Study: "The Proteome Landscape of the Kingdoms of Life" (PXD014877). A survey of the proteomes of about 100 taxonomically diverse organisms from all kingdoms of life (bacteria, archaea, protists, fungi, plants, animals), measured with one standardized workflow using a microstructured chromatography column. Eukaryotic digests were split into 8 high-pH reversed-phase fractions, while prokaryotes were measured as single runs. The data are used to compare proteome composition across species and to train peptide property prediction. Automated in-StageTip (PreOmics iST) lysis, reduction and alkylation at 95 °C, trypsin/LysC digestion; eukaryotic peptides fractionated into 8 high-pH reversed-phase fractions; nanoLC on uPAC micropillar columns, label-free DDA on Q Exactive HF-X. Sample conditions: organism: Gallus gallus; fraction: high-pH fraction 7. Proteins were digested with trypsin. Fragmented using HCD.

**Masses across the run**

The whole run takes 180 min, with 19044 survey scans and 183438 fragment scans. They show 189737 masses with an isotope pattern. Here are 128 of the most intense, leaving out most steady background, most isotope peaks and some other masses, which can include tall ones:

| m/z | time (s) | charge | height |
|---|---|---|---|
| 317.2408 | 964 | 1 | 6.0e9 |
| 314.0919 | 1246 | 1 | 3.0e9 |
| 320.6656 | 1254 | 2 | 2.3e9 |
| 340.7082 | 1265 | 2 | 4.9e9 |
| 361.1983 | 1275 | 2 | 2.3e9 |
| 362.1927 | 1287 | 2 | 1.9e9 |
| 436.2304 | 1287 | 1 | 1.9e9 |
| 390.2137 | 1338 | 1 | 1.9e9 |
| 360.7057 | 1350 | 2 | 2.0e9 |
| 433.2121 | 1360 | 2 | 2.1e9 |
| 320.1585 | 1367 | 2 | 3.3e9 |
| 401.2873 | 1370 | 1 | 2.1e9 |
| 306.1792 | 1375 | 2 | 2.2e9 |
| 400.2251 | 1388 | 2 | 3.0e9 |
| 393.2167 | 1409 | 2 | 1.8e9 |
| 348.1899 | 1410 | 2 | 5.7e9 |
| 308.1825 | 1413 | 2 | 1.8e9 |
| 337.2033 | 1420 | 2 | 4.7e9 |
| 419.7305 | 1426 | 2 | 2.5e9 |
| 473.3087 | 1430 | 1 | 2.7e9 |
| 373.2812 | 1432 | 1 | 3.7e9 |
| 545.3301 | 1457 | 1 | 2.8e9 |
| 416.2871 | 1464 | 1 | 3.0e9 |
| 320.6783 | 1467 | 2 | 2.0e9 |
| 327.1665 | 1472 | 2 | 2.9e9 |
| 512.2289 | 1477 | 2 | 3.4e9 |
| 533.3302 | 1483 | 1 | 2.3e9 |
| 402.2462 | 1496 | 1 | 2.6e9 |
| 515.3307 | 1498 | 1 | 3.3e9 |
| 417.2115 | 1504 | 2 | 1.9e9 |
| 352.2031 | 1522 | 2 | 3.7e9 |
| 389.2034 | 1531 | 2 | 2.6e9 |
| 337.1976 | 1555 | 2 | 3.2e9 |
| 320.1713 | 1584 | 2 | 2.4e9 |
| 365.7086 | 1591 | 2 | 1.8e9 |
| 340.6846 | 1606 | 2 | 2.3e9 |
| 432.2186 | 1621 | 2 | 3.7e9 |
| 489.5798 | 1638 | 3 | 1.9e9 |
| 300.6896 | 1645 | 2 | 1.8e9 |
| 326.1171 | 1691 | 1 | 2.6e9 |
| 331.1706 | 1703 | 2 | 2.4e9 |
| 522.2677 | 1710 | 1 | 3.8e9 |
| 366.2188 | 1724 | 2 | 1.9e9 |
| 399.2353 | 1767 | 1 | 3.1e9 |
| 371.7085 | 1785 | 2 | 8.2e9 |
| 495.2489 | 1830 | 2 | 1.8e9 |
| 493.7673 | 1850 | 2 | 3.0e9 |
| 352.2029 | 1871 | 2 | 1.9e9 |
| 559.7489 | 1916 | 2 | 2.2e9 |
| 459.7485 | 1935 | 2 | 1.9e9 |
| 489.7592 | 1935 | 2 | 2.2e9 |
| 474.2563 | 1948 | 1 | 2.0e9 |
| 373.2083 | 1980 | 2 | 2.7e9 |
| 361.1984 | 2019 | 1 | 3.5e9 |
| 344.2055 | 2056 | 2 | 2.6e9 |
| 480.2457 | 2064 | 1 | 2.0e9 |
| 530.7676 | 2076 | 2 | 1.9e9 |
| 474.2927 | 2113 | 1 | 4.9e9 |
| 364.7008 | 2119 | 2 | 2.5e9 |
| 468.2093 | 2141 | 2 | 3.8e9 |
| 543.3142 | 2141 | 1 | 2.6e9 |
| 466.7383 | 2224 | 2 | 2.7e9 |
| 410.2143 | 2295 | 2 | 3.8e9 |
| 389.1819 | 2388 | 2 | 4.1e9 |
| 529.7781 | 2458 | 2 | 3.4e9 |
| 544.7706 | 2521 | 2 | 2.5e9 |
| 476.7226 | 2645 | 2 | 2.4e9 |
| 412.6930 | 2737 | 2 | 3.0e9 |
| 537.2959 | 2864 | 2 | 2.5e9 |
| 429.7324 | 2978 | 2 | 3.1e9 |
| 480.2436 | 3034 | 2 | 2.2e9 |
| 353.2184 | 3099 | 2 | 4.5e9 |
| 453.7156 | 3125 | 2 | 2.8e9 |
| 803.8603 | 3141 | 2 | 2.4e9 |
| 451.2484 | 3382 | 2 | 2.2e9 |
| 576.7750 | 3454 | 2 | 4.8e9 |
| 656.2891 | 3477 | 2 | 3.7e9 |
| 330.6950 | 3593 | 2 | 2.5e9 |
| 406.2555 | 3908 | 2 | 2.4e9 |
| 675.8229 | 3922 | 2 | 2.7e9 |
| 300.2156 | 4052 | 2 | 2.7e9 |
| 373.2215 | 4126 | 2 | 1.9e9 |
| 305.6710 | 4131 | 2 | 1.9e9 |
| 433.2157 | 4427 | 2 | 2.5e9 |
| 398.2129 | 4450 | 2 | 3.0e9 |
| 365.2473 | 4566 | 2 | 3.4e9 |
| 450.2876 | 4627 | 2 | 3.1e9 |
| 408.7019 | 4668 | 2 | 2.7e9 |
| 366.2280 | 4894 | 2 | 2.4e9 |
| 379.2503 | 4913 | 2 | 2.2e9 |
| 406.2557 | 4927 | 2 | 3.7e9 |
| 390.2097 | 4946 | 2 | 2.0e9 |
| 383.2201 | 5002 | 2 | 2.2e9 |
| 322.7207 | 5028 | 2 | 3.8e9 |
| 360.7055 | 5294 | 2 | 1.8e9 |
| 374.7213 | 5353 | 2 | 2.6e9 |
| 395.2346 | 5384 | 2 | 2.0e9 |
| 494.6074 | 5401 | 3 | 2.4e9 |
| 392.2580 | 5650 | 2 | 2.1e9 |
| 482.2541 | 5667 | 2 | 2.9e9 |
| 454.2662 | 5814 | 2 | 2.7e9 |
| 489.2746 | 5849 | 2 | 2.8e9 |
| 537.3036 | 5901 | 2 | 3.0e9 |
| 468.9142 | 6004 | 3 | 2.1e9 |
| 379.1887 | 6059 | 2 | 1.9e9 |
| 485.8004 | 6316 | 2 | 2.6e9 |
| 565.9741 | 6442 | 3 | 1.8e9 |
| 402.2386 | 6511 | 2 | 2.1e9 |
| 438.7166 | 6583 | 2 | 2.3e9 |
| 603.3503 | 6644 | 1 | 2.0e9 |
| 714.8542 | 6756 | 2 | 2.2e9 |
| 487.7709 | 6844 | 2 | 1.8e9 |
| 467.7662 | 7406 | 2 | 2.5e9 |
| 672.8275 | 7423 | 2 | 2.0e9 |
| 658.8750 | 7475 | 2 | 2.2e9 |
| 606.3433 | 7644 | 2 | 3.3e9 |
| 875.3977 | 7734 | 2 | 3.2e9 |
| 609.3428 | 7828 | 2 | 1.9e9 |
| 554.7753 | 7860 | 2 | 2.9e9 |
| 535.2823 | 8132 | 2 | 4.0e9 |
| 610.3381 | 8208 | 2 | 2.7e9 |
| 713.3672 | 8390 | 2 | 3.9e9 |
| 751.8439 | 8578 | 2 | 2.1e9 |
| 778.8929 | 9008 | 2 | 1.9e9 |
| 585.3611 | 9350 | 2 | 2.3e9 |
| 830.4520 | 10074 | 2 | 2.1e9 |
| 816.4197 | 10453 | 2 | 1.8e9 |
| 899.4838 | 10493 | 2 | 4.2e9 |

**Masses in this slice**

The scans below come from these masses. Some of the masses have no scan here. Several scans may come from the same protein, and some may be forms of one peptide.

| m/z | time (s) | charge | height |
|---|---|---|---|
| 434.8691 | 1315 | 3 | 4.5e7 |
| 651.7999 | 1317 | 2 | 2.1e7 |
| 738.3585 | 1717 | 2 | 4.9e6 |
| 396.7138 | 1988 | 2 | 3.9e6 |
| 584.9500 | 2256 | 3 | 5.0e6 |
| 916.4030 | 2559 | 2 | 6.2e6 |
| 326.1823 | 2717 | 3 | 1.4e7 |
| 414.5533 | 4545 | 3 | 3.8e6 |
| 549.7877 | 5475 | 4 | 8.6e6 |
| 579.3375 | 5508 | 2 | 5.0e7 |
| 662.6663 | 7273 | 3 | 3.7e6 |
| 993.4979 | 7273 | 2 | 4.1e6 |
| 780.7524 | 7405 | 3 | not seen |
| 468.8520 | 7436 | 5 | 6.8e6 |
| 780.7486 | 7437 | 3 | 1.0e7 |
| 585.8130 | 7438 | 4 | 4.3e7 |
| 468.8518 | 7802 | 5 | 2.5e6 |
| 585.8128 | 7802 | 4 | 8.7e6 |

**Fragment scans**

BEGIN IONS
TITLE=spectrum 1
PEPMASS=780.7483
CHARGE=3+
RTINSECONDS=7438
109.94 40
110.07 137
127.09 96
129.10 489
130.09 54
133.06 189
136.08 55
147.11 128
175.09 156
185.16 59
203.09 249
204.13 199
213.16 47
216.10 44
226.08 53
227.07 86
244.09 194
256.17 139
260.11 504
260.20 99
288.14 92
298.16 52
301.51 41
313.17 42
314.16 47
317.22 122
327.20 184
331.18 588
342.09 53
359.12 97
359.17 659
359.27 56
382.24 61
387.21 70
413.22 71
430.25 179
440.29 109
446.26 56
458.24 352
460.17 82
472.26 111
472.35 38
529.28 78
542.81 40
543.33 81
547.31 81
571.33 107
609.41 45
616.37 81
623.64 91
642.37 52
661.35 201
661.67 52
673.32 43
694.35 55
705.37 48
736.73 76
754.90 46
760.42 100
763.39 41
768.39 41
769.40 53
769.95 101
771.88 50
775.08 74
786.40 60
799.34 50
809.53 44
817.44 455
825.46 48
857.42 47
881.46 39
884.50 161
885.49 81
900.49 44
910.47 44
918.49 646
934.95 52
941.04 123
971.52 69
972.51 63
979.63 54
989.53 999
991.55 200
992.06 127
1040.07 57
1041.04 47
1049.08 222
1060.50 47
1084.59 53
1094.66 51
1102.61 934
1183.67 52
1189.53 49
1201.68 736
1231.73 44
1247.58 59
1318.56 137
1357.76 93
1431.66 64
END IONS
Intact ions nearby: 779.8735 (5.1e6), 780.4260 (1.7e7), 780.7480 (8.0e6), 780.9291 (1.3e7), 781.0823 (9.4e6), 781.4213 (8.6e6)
Match: DQDTLTQHGIHDGLTVHLVIK
P(correct): 99%
Competing matches: none
Protein: Ubiquilin 1 (UBQLN1, E1C477)
Identified fragments: {"y1": 147.11, "y2": 260.20, "y3": 359.27, "y4": 472.35, "y5": 609.41, "y7": 809.53, "y9": 979.63, "y10": 1094.66, "y11": 1231.73, "y11++": 616.37, "y14++": 769.95, "y16++": 884.50, "y17++": 941.04, "y19++": 1049.08, "b2": 244.09, "b3": 359.12, "b4": 460.17, "b17++": 934.95, "y1-H2O": 129.10, "y1-NH3": 130.09, "y15-NH3++": 825.46, "y19-H2O++": 1040.07, "b2-H2O": 226.08, "b2-NH3": 227.07, "b3-NH3": 342.09, "b16-H2O++": 857.42, "a2": 216.10, "parent-NH3+++": 775.08, "Imm-H": 110.07}
Likely interfering peptide: AMGVVIATGVNTEIGK (2+, m/z 780.43): b2 203.09, y2 204.13, b3 260.11, y3 317.22, b4 359.17, y4 446.26, b5 458.24, y5 547.31, b6 571.33, b7 642.37, y6 661.35, y7 760.42, y8 817.44, y9 918.49, y10 989.53, y11 1102.61, y12 1201.68

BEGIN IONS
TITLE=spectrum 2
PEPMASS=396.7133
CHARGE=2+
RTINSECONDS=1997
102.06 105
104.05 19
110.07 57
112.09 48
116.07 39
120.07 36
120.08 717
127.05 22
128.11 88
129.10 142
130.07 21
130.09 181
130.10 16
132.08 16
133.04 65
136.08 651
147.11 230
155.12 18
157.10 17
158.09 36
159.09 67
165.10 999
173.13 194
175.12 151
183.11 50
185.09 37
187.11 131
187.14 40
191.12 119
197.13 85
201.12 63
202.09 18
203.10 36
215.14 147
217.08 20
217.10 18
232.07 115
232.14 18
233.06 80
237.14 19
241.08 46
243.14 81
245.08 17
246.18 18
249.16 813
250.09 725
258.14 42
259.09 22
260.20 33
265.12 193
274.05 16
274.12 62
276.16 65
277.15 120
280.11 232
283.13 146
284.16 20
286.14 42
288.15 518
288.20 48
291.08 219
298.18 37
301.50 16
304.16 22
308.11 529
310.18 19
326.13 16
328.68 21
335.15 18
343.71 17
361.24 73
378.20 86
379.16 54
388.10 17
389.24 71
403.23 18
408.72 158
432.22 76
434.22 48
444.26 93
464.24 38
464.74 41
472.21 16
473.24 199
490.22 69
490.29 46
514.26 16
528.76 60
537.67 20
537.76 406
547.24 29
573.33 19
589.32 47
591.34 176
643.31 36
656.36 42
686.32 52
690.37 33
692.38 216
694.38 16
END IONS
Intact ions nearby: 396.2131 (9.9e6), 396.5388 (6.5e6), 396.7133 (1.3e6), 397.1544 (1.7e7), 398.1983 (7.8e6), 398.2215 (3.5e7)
Match: unknown

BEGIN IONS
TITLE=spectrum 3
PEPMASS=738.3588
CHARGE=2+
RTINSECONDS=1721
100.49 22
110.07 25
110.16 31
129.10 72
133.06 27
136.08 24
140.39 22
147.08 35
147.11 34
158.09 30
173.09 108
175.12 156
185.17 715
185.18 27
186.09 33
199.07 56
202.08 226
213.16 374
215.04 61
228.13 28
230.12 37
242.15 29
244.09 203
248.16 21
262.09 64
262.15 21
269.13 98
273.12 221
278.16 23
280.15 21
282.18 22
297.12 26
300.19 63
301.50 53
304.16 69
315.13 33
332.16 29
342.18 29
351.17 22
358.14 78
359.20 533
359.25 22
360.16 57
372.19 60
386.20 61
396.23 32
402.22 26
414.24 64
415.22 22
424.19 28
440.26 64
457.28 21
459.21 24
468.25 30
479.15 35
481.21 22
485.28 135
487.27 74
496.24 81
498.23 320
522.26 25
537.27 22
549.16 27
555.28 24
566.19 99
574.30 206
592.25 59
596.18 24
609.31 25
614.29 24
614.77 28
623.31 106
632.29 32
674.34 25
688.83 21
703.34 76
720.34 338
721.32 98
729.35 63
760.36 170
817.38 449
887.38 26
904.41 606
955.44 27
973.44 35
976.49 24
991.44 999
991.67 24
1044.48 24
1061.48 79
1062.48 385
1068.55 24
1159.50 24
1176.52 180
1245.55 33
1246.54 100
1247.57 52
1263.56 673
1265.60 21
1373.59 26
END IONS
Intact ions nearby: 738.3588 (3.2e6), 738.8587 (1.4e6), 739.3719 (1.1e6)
Match: LVSNASSGGESQPSR
P(correct): 99%
Competing matches: none
Protein: Ubiquilin 1 (UBQLN1, E1C477)
Identified fragments: {"y1": 175.12, "y2": 262.15, "y3": 359.20, "y4": 487.27, "y5": 574.30, "y6": 703.34, "y7": 760.36, "y8": 817.38, "y9": 904.41, "y10": 991.44, "y11": 1062.48, "y12": 1176.52, "y13": 1263.56, "y13++": 632.29, "b2": 213.16, "b3": 300.19, "b4": 414.24, "b5": 485.28, "y1-NH3": 158.09, "y3-NH3": 342.18, "y9-NH3": 887.38, "y10-H2O": 973.44, "y11-H2O": 1044.48, "y12-NH3": 1159.50, "y13-H2O": 1245.55, "y13-NH3": 1246.54, "b3-H2O": 282.18, "b4-H2O": 396.23, "b5-NH3": 468.25, "b6-NH3": 555.28, "a2": 185.17, "a5": 457.28, "parent-H2O++": 729.35, "internal-NA": 186.09, "internal-SN": 202.08, "internal-GGE": 244.09, "internal-SNA": 273.12, "internal-VSNA": 372.19}

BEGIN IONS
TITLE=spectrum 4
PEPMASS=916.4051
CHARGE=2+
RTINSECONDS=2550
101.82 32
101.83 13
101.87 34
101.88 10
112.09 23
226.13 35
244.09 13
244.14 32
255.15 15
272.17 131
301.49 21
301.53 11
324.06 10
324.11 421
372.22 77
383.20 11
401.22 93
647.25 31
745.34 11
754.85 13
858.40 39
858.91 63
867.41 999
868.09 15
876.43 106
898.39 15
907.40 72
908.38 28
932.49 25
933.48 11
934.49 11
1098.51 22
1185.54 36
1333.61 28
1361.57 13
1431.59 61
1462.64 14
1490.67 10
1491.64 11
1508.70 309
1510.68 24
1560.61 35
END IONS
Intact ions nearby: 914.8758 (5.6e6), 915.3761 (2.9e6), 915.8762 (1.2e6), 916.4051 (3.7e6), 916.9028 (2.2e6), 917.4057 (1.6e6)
Match: RS[Phospho]PPESPAQGSAADEPR
P(correct): 75%
Competing matches: something else (25%)
Protein: Ubiquilin 1 (UBQLN1, E1C477), if the peptide is right
Identified fragments: {"y2": 272.17, "y3": 401.22, "y7": 745.34, "y11": 1098.51, "y12": 1185.54, "y15": 1508.70, "y15++": 754.85, "b2": 324.11, "b5": 647.25, "b14": 1431.59, "b15": 1560.61, "y2-NH3": 255.15, "y3-H2O": 383.20, "y15-H2O": 1490.67, "b2-H3PO4": 226.13, "b14-H3PO4": 1333.61, "b15-H3PO4": 1462.64, "parent-H3PO4++": 867.41, "parent-H2O++": 907.40, "Imm-R-NH3": 112.09}

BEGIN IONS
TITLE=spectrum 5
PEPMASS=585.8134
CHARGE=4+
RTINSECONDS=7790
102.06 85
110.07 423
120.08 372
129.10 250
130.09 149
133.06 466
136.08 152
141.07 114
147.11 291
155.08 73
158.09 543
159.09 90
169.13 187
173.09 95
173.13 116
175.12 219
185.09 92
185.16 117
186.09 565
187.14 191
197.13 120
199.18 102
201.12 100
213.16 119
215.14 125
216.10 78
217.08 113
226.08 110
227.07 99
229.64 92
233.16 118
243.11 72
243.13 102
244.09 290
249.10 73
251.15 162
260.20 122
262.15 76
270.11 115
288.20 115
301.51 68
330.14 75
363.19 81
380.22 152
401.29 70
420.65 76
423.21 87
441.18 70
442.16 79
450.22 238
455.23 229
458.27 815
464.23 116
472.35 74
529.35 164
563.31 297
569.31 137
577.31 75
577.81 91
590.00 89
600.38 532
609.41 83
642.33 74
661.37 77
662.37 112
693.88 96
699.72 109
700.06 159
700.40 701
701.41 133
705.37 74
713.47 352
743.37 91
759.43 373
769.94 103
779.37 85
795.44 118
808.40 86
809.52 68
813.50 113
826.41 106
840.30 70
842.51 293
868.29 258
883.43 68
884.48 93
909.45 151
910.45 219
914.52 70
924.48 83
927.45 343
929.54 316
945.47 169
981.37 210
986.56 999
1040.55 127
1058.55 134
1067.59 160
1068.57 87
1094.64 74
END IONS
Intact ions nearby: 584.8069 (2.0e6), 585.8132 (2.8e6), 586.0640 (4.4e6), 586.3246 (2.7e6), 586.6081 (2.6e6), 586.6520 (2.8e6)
The same neutral mass as scan 1, in a different charge state, but 6 min later. The peaks in common include that scan's b2, y1, y2, y4, y5, y7, y10 and y14++.
Match: DQDTLTQHGIHDGLTVHLVIK
P(correct): 98%
Competing matches: none
Protein: Ubiquilin 1 (UBQLN1, E1C477)
Identified fragments: {"y1": 147.11, "y2": 260.20, "y4": 472.35, "y5": 609.41, "y7": 809.52, "y10": 1094.64, "y13++": 701.41, "y14++": 769.94, "y16+++": 590.00, "y18+++": 661.37, "y19+++": 699.72, "b2": 244.09, "y1-H2O": 129.10, "y1-NH3": 130.09, "b2-H2O": 226.08, "b2-NH3": 227.07, "b4-H2O": 442.16, "a2": 216.10, "Imm-H": 110.07, "y19+++ 13C": 700.06}

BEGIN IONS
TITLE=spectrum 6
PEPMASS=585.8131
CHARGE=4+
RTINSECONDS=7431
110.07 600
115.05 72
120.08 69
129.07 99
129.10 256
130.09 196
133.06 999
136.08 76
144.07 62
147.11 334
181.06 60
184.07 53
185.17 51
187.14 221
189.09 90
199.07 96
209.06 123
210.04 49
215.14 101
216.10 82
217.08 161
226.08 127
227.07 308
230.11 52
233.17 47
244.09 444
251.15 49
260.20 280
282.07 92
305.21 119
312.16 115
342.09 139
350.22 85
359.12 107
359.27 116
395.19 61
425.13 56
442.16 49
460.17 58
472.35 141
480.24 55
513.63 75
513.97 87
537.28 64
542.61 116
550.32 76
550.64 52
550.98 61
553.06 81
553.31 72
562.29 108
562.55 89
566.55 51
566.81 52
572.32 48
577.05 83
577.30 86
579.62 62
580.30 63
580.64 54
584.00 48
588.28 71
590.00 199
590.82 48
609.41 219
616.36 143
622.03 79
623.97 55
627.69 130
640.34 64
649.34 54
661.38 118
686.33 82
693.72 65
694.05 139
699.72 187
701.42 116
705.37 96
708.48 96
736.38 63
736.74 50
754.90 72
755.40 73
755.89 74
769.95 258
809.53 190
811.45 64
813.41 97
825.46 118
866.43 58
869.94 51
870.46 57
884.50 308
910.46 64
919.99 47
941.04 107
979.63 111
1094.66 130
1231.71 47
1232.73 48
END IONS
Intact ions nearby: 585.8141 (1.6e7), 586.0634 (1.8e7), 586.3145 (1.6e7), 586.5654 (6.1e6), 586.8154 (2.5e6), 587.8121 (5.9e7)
The same neutral mass as scan 1, at another charge and at about the same time. Shared peaks include that scan's y7, y9, y10, y11, y11++, y14++, y16++ and y17++.
Match: DQDTLTQHGIHDGLTVHLVIK
P(correct): 99%
Competing matches: none
Protein: Ubiquilin 1 (UBQLN1, E1C477)
Identified fragments: {"y1": 147.11, "y2": 260.20, "y3": 359.27, "y4": 472.35, "y5": 609.41, "y5++": 305.21, "y6": 708.48, "y7": 809.53, "y9": 979.63, "y10": 1094.66, "y11": 1231.71, "y11++": 616.36, "y13++": 701.42, "y14++": 769.95, "y14+++": 513.63, "y16++": 884.50, "y16+++": 590.00, "y17++": 941.04, "y17+++": 627.69, "y18+++": 661.38, "y19+++": 699.72, "b2": 244.09, "b3": 359.12, "b4": 460.17, "b16++": 866.43, "y1-H2O": 129.10, "y1-NH3": 130.09, "y15-NH3++": 825.46, "b2-H2O": 226.08, "b2-NH3": 227.07, "b3-NH3": 342.09, "b4-H2O": 442.16, "a2": 216.10, "internal-TL-CO": 187.14, "internal-DT-CO": 189.09, "internal-DT-H2O": 199.07, "internal-TL": 215.14, "internal-DT": 217.08, "internal-TQ": 230.11, "internal-IH": 251.15, "internal-VHL": 350.22, "Imm-H": 110.07, "y14+++ 13C": 513.97}

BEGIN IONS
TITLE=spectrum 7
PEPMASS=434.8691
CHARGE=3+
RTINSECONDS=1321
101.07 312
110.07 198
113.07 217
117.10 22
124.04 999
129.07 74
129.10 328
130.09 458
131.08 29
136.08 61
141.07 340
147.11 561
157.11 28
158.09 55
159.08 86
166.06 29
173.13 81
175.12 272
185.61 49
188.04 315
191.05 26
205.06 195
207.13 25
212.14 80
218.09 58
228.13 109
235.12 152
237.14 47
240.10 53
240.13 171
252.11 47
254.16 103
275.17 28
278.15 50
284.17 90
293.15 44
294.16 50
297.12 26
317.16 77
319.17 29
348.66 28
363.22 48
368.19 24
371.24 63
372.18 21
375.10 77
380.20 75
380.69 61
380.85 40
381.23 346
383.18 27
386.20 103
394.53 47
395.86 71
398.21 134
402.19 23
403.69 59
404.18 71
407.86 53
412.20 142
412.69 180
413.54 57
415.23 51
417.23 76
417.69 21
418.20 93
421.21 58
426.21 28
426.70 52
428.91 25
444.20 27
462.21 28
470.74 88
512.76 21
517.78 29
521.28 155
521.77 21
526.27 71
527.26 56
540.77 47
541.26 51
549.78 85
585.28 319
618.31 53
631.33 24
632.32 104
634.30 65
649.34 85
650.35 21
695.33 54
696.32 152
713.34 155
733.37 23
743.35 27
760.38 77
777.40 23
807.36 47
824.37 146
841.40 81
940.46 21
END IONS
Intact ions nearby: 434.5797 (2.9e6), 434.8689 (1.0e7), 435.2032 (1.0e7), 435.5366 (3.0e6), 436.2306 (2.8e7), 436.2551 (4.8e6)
Match: GM[Oxidation]GTVQQGM[Oxidation]PHK
P(correct): 99%
Competing matches: none
Protein: Large ribosomal subunit protein eL21 (RPL21, R4GIQ2)
Identified fragments: {"y1": 147.11, "y2": 284.17, "y3": 381.23, "y5": 585.28, "y5++": 293.15, "y6": 713.34, "y7": 841.40, "y7++": 421.21, "y8": 940.46, "y8++": 470.74, "y10++": 549.78, "b2": 205.06, "b5": 462.21, "y1-H2O": 129.10, "y1-NH3": 130.09, "y3-H2O": 363.22, "y5-CH4SO": 521.28, "y6-CH4SO": 649.34, "y6-NH3": 696.32, "y6-NH3++": 348.66, "y7-CH4SO": 777.40, "y7-NH3": 824.37, "y7-NH3++": 412.69, "y9-NH3++": 512.76, "y10-CH4SO++": 517.78, "y10-H2O++": 540.77, "y10-NH3++": 541.26, "b2-CH4SO": 141.07, "b5-CH4SO": 398.21, "b5-H2O": 444.20, "b6-CH4SO": 526.27, "parent-CH4SO+++": 413.54, "Imm-Q": 101.07, "Imm-H": 110.07}

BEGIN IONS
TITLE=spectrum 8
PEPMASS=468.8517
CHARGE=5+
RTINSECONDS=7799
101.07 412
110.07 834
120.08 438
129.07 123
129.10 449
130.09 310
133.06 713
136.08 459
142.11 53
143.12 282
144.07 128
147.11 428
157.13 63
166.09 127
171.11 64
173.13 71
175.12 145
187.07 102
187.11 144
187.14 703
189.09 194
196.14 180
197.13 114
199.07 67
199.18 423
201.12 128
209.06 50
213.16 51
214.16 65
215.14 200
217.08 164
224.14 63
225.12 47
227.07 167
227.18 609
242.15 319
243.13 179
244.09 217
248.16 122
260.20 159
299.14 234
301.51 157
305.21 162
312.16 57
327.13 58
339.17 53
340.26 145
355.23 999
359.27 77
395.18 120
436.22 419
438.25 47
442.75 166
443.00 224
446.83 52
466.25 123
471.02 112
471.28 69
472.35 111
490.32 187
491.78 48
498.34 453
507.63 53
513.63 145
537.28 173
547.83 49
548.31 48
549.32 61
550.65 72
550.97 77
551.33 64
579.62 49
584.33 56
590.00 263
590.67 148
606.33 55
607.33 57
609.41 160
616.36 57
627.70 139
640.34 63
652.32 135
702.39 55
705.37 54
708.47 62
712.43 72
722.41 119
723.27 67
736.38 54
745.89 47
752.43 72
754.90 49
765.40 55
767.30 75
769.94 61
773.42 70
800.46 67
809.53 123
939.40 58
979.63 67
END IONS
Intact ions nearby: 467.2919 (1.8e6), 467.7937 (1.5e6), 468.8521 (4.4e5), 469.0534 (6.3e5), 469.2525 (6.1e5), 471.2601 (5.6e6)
The same neutral mass as scan 1, in a different charge state, but 6 min later. The peaks in common include that scan's y2, y3, y4, y5, y7, y9, y11++ and y14++.
Match: DQDTLTQHGIHDGLTVHLVIK
P(correct): 99%
Competing matches: none
Protein: Ubiquilin 1 (UBQLN1, E1C477)
Identified fragments: {"y1": 147.11, "y2": 260.20, "y3": 359.27, "y4": 472.35, "y5": 609.41, "y5++": 305.21, "y6": 708.47, "y7": 809.53, "y9": 979.63, "y9++": 490.32, "y10++": 547.83, "y11++": 616.36, "y14++": 769.94, "y14+++": 513.63, "y16+++": 590.00, "y17+++": 627.70, "b2": 244.09, "y1-H2O": 129.10, "y1-NH3": 130.09, "b2-NH3": 227.07, "Imm-Q": 101.07, "Imm-H": 110.07}

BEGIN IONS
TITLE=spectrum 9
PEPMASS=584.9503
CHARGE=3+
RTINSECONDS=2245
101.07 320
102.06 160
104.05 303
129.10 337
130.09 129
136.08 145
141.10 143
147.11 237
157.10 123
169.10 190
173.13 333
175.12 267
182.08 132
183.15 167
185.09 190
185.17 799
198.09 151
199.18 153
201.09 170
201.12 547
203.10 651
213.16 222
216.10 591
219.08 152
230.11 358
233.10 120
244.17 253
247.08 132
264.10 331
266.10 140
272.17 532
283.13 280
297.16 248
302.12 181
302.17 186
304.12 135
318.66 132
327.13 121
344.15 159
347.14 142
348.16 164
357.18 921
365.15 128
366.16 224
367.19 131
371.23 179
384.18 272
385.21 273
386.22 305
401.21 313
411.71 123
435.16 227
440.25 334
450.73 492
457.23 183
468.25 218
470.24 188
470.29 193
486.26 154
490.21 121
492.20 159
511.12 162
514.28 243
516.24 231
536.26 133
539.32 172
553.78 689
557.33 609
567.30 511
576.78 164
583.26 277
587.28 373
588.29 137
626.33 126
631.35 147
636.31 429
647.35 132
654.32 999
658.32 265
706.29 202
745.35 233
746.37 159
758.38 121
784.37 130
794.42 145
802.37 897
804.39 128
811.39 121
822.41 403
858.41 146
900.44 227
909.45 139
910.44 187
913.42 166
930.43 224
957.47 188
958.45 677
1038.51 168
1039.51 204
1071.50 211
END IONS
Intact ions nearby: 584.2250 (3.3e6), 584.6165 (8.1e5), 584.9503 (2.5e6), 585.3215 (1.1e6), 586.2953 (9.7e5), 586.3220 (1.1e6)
Match: RSPPESPAQGSAADEPR at M+1
P(correct): 99%
Competing matches: none
Protein: Ubiquilin 1 (UBQLN1, E1C477)
Identified fragments: {"y1": 175.12, "y2": 272.17, "y3": 401.21, "y4": 516.24, "y5": 587.28, "y6": 658.32, "y7": 745.35, "y8": 802.37, "y9": 930.43, "b5": 567.30, "b6": 654.32, "b8": 822.41, "b8++": 411.71, "b6-H2O": 636.31, "b6-H2O++": 318.66, "b8-H2O": 804.39, "a6": 626.33, "internal-GSA-H2O": 198.09, "internal-GSA": 216.10, "internal-SAA": 230.11, "internal-PAQ": 297.16, "Imm-Q": 101.07, "Imm-E": 102.06}

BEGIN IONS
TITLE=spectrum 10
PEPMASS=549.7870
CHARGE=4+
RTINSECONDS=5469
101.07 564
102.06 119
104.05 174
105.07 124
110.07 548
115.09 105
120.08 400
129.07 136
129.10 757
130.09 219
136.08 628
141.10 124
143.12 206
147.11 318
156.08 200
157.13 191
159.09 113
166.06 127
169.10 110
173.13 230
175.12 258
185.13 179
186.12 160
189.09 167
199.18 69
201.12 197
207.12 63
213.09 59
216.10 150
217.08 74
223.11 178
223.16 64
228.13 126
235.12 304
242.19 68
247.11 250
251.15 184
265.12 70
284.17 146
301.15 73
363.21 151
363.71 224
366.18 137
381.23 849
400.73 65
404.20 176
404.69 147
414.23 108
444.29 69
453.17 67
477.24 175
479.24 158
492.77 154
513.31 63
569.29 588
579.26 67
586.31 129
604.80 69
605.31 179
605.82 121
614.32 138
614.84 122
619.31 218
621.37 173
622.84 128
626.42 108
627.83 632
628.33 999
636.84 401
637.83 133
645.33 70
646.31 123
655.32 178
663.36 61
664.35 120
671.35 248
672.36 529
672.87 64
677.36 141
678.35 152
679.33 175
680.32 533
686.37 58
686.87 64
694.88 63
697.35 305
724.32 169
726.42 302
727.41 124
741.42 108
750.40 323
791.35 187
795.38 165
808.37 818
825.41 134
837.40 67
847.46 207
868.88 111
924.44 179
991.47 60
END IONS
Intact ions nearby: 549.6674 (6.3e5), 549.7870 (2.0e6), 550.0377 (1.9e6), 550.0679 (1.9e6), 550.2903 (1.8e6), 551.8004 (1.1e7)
Compared with scan 7, the neutral mass is about 893.53 Da heavier. Recurring here: that scan's y1, y2 and y3.
Match: KGDIVDIK[Carbamidomethyl]GMGTVQQGMPHK
P(correct): 65%
Competing matches: something else (35%)
Protein: Large ribosomal subunit protein eL21 (RPL21, R4GIQ2), if the peptide is right
Identified fragments: {"y1": 147.11, "y2": 284.17, "y3": 381.23, "y5": 569.29, "y6": 697.35, "y7": 825.41, "b2": 186.12, "b3": 301.15, "b4": 414.23, "b5": 513.31, "b6": 628.33, "b7": 741.42, "b11++": 586.31, "b12++": 636.84, "b13++": 686.37, "b14++": 750.40, "y1-H2O": 129.10, "y1-NH3": 130.09, "y3-H2O": 363.21, "y6-NH3": 680.32, "y7-NH3": 808.37, "y7-NH3++": 404.69, "b2-NH3": 169.10, "b12-H2O++": 627.83, "b13-H2O++": 677.36, "Imm-Q": 101.07, "Imm-M": 104.05, "Imm-H": 110.07, "b13++ 13C": 686.87}

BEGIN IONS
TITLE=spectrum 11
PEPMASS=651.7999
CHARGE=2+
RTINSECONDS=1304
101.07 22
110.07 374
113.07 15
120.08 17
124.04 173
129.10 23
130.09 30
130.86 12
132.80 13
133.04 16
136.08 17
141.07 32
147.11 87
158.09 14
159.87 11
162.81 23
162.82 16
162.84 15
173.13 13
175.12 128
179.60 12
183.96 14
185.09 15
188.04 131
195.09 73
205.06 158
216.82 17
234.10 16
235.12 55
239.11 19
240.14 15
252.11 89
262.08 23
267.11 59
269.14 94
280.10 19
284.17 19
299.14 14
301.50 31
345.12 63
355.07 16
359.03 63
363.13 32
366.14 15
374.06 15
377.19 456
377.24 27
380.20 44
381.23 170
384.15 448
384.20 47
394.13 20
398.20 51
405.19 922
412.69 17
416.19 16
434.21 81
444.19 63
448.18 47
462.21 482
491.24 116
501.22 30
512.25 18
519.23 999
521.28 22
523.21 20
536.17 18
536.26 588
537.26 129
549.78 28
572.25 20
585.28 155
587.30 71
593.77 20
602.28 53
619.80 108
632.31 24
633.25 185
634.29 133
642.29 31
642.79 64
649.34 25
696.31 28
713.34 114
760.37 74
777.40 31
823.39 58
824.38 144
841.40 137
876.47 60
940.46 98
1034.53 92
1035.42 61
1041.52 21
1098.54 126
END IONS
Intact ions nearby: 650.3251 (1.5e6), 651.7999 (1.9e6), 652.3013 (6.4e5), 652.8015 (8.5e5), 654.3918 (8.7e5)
The same neutral mass as scan 7, in a different charge state and at about the same time. Shared peaks include scan 7's y1, y2, y3, y5, y6, y7, y8 and y10++.
Match: GM[Oxidation]GTVQQGM[Oxidation]PHK
P(correct): 99%
Competing matches: none
Protein: Large ribosomal subunit protein eL21 (RPL21, R4GIQ2)
Identified fragments: {"y1": 147.11, "y2": 284.17, "y3": 381.23, "y5": 585.28, "y6": 713.34, "y7": 841.40, "y8": 940.46, "y9": 1041.52, "y10": 1098.54, "y10++": 549.78, "b2": 205.06, "b3": 262.08, "b4": 363.13, "b5": 462.21, "y1-H2O": 129.10, "y1-NH3": 130.09, "y5-CH4SO": 521.28, "y6-CH4SO": 649.34, "y6-NH3": 696.31, "y7-CH4SO": 777.40, "y7-NH3": 824.38, "y7-NH3++": 412.69, "y8-CH4SO": 876.47, "y9-H2O++": 512.25, "b2-CH4SO": 141.07, "b4-H2O": 345.12, "b5-CH4SO": 398.20, "b5-H2O": 444.19, "b6-H2O": 572.25, "parent-CH4SO++": 619.80, "parent-H2O++": 642.79, "Imm-Q": 101.07, "Imm-H": 110.07}

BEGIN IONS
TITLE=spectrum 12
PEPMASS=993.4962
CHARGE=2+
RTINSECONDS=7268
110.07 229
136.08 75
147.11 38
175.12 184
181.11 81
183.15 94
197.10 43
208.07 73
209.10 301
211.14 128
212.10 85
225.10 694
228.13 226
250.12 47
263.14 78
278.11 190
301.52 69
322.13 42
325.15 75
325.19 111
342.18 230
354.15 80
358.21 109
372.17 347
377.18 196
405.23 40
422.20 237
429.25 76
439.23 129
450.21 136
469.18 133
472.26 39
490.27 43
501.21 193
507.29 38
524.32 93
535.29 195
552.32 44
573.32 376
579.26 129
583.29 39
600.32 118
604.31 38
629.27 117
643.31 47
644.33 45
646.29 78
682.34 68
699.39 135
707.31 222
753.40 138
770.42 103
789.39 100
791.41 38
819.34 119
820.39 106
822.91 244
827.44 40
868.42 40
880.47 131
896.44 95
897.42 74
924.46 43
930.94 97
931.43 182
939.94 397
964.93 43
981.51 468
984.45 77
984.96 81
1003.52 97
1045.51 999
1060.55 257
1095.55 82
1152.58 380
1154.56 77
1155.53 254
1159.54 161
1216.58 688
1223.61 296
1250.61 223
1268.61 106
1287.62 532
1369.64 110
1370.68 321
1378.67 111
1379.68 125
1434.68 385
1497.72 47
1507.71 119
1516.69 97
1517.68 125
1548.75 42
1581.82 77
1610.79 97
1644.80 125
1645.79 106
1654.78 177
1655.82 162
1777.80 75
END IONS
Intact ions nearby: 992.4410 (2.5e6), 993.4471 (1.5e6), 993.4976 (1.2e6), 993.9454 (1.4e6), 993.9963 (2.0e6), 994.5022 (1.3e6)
Match: LNNPLFAGNPQLQEQM[Oxidation]R
P(correct): 99%
Competing matches: none
Protein: Ubiquilin 1 (UBQLN1, E1C477)
Identified fragments: {"y1": 175.12, "y3": 450.21, "y4": 579.26, "y5": 707.31, "y6": 820.39, "y8": 1045.51, "y9": 1159.54, "y10": 1216.58, "y11": 1287.62, "y12": 1434.68, "y14": 1644.80, "y14++": 822.91, "b2": 228.13, "b3": 342.18, "b4": 439.23, "b5": 552.32, "b6": 699.39, "b7": 770.42, "b8": 827.44, "y5-CH4SO": 643.31, "y7-NH3": 931.43, "y8-CH4SO": 981.51, "y9-CH4SO": 1095.55, "y10-CH4SO": 1152.58, "y11-CH4SO": 1223.61, "y12-CH4SO": 1370.68, "b3-NH3": 325.15, "b4-NH3": 422.20, "b5-NH3": 535.29, "b6-NH3": 682.34, "b7-NH3": 753.40, "b9-NH3": 924.46, "a5": 524.32, "internal-NPL": 325.19, "internal-PLF": 358.21, "internal-PLFA": 429.25, "internal-NPLF": 472.26, "internal-PLFAGN": 600.32}

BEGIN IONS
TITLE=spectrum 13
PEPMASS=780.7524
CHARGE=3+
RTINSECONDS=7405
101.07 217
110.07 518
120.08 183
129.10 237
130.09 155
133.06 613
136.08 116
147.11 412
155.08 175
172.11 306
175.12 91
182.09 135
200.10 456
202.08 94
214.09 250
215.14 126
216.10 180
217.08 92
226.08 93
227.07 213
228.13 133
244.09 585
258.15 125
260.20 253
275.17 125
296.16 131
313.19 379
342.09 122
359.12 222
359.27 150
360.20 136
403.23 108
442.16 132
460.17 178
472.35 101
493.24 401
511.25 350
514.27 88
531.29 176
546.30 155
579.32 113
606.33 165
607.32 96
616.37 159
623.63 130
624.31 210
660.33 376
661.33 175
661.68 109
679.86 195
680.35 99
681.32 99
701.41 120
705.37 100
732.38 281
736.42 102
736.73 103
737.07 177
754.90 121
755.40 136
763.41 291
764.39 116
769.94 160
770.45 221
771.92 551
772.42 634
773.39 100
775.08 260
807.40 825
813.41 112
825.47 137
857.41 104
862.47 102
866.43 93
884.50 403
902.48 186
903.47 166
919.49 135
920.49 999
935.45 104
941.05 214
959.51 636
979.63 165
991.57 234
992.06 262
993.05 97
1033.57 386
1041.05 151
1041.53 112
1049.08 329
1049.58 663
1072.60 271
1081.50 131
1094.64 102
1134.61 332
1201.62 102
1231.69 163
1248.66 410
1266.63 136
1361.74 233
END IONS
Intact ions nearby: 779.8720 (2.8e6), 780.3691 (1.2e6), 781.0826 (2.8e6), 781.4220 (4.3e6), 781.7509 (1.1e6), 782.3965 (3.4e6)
Same neutral mass as scan 5, at another charge, but 6 min earlier. Recurring here: scan 5's b2, y1, y2, y4, y10, y13++ and y14++.
Match: DQDTLTQHGIHDGLTVHLVIK
P(correct): 90%
Competing matches: none
Protein: Ubiquilin 1 (UBQLN1, E1C477)
Identified fragments: {"y1": 147.11, "y2": 260.20, "y3": 359.27, "y4": 472.35, "y9": 979.63, "y10": 1094.64, "y11++": 616.37, "y13++": 701.41, "y14++": 769.94, "y16++": 884.50, "y17++": 941.05, "y18++": 991.57, "y19++": 1049.08, "b2": 244.09, "b3": 359.12, "b4": 460.17, "b16++": 866.43, "y1-H2O": 129.10, "y1-NH3": 130.09, "y15-NH3++": 825.47, "b2-H2O": 226.08, "b2-NH3": 227.07, "b3-NH3": 342.09, "b4-H2O": 442.16, "b16-H2O++": 857.41, "a2": 216.10, "parent-NH3+++": 775.08, "Imm-Q": 101.07, "Imm-H": 110.07, "y14++ 13C": 770.45, "y19++ 13C": 1049.58}
Likely interfering peptide: QALNTLLFEQQQK (2+, m/z 780.92): b2 200.10, y2 275.17, b3 313.19, y3 403.23, y4 531.29, y5 660.33, y6 807.40, y7 920.49, y8 1033.57, y9 1134.61, y10 1248.66, y11 1361.74

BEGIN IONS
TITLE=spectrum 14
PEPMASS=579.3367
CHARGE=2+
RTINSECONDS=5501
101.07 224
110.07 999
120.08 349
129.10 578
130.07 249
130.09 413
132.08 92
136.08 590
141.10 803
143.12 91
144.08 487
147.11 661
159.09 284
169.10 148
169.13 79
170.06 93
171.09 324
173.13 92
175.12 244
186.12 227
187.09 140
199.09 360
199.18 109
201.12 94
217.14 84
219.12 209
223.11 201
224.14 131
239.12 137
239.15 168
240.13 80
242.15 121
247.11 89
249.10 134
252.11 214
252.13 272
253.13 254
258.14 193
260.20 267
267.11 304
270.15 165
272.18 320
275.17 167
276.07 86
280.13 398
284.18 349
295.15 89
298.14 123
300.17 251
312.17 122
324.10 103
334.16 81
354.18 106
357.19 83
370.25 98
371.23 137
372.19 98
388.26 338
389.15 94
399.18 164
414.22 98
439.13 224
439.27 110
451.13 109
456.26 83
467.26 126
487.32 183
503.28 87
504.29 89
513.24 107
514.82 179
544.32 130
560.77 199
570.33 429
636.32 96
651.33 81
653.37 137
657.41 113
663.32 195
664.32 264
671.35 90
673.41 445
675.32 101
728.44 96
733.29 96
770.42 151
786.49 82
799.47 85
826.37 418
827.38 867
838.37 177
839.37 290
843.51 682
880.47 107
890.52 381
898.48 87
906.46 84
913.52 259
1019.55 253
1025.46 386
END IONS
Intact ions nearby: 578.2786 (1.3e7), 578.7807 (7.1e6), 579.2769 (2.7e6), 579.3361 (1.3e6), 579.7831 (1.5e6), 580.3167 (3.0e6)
Match: EK[Carbamidomethyl]GIWVQLK
P(correct): 75%
Competing matches: something else (25%)
Protein: Large ribosomal subunit protein eL21 (RPL21, R4GIQ2), if the peptide is right
Identified fragments: {"y1": 147.11, "y2": 260.20, "y3": 388.26, "y4": 487.32, "y5": 673.41, "y6": 786.49, "y7": 843.51, "y8++": 514.82, "b3": 372.19, "b5": 671.35, "b6": 770.42, "b7": 898.48, "y1-H2O": 129.10, "y1-NH3": 130.09, "y3-H2O": 370.25, "y3-NH3": 371.23, "b2-NH3": 298.14, "b3-H2O": 354.18, "b4-H2O": 467.26, "b7-H2O": 880.47, "parent-H2O++": 570.33, "internal-GIW": 357.19, "internal-WVQ": 414.22, "internal-GIWV": 456.26, "Imm-Q": 101.07, "Imm-W": 159.09}

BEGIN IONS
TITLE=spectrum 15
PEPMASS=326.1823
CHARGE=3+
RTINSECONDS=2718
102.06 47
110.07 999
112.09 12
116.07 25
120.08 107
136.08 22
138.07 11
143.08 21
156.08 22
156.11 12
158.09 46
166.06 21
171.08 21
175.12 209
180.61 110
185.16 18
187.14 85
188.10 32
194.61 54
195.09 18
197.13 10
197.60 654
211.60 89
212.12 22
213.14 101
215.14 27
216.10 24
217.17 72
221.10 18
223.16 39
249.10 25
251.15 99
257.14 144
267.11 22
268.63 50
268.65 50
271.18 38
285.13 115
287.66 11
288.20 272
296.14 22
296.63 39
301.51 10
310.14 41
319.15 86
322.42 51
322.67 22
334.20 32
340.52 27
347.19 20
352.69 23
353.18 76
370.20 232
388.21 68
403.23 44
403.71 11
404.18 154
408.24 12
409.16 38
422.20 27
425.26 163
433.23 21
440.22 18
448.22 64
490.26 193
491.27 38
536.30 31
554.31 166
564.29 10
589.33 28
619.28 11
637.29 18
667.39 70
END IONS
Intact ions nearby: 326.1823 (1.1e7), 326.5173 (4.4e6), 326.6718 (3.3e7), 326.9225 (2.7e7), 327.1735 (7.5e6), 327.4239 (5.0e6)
Match: HALTEHLR
P(correct): 90%
Competing matches: none
Protein: Zinc finger protein 37 homolog (AABR07048473.1, A0A8I5ZSP1, Rattus norvegicus)
Identified fragments: {"y1": 175.12, "y2": 288.20, "y3": 425.26, "y3++": 213.14, "y4": 554.31, "b4++": 212.12, "y1-NH3": 158.09, "y2-NH3": 271.18, "y3-NH3": 408.24, "y4-H2O": 536.30, "y4-H2O++": 268.65, "Imm-E": 102.06, "Imm-H": 110.07, "Imm-R-NH3": 112.09}

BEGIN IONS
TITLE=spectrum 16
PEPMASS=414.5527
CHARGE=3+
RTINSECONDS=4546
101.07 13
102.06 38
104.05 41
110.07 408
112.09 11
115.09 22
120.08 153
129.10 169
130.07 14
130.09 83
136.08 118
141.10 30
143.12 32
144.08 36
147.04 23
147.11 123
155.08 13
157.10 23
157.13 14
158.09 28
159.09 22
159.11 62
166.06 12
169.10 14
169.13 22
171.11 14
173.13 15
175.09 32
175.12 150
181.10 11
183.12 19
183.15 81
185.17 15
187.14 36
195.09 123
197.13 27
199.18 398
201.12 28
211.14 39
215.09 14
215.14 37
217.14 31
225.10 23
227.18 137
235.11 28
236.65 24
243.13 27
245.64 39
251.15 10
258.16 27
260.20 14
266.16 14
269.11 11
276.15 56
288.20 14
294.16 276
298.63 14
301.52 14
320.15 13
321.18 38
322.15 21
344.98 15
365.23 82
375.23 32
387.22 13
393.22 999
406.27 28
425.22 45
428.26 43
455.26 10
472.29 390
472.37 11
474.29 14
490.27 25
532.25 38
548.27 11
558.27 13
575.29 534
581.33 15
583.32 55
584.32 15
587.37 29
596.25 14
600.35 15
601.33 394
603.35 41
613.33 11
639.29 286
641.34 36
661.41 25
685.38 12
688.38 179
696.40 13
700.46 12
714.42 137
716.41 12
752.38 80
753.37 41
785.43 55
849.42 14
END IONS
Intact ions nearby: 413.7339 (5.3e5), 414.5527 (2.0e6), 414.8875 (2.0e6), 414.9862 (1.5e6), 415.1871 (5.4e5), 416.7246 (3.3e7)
Match: HGVVPLAT[Dehydrated]YM[Oxidation]R
P(correct): 85%
Competing matches: something else (15%)
Protein: Large ribosomal subunit protein eL21 (RPL21, R4GIQ2)
Identified fragments: {"y1": 175.12, "y2": 322.15, "y5": 639.29, "y5++": 320.15, "y6": 752.38, "y7": 849.42, "y7++": 425.22, "b2": 195.09, "b3": 294.16, "b4": 393.22, "b5": 490.27, "b5++": 245.64, "y1-NH3": 158.09, "y2-CH4SO": 258.16, "y5-CH4SO": 575.29, "y6-CH4SO": 688.38, "y7-CH4SO": 785.43, "b3-H2O": 276.15, "a3": 266.16, "a4": 365.23, "Imm-M": 104.05, "Imm-H": 110.07, "Imm-R-NH3": 112.09, "Imm-Y": 136.08}

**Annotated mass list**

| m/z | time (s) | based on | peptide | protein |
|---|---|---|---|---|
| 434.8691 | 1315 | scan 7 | GM[Oxidation]GTVQQGM[Oxidation]PHK | RPL21 |
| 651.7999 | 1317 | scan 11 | GM[Oxidation]GTVQQGM[Oxidation]PHK | RPL21 |
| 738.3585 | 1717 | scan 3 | LVSNASSGGESQPSR | UBQLN1 |
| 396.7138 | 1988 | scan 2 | not assigned | - |
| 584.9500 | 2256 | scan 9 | RSPPESPAQGSAADEPR at M+1 | UBQLN1 |
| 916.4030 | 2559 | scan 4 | RS[Phospho]PPESPAQGSAADEPR (uncertain) | UBQLN1, if the peptide is right |
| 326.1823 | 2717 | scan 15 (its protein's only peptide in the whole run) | HALTEHLR | Zinc finger protein 37 homolog (A0A8I5ZSP1) (rests on one peptide) |
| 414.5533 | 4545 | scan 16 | HGVVPLAT[Dehydrated]YM[Oxidation]R | RPL21 |
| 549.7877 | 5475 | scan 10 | KGDIVDIK[Carbamidomethyl]GMGTVQQGMPHK (uncertain) | RPL21, if the peptide is right |
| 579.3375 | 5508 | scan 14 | EK[Carbamidomethyl]GIWVQLK (uncertain) | RPL21, if the peptide is right |
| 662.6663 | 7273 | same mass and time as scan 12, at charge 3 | LNNPLFAGNPQLQEQM[Oxidation]R | UBQLN1 |
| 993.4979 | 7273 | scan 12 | LNNPLFAGNPQLQEQM[Oxidation]R | UBQLN1 |
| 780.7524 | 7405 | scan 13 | DQDTLTQHGIHDGLTVHLVIK | UBQLN1 |
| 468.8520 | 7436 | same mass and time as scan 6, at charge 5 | DQDTLTQHGIHDGLTVHLVIK | UBQLN1 |
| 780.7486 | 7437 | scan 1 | DQDTLTQHGIHDGLTVHLVIK | UBQLN1 |
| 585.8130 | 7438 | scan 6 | DQDTLTQHGIHDGLTVHLVIK | UBQLN1 |
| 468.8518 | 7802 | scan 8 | DQDTLTQHGIHDGLTVHLVIK | UBQLN1 |
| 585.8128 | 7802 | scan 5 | DQDTLTQHGIHDGLTVHLVIK | UBQLN1 |

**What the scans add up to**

- Scans 1, 3, 5, 6, 8, 9, 12 and 13: 4 peptides of Ubiquilin 1 (UBQLN1, E1C477). These scans cover residues 12-28, 80-100, 292-306 and 415-431 of its 586 residues. Scan 4 may belong here too.
- Scans 7, 11 and 16: 2 peptides of Large ribosomal subunit protein eL21 (RPL21, R4GIQ2). These scans cover residues 22-32 and 44-55 of its 160 residues. Scans 10 and 14 may belong here too.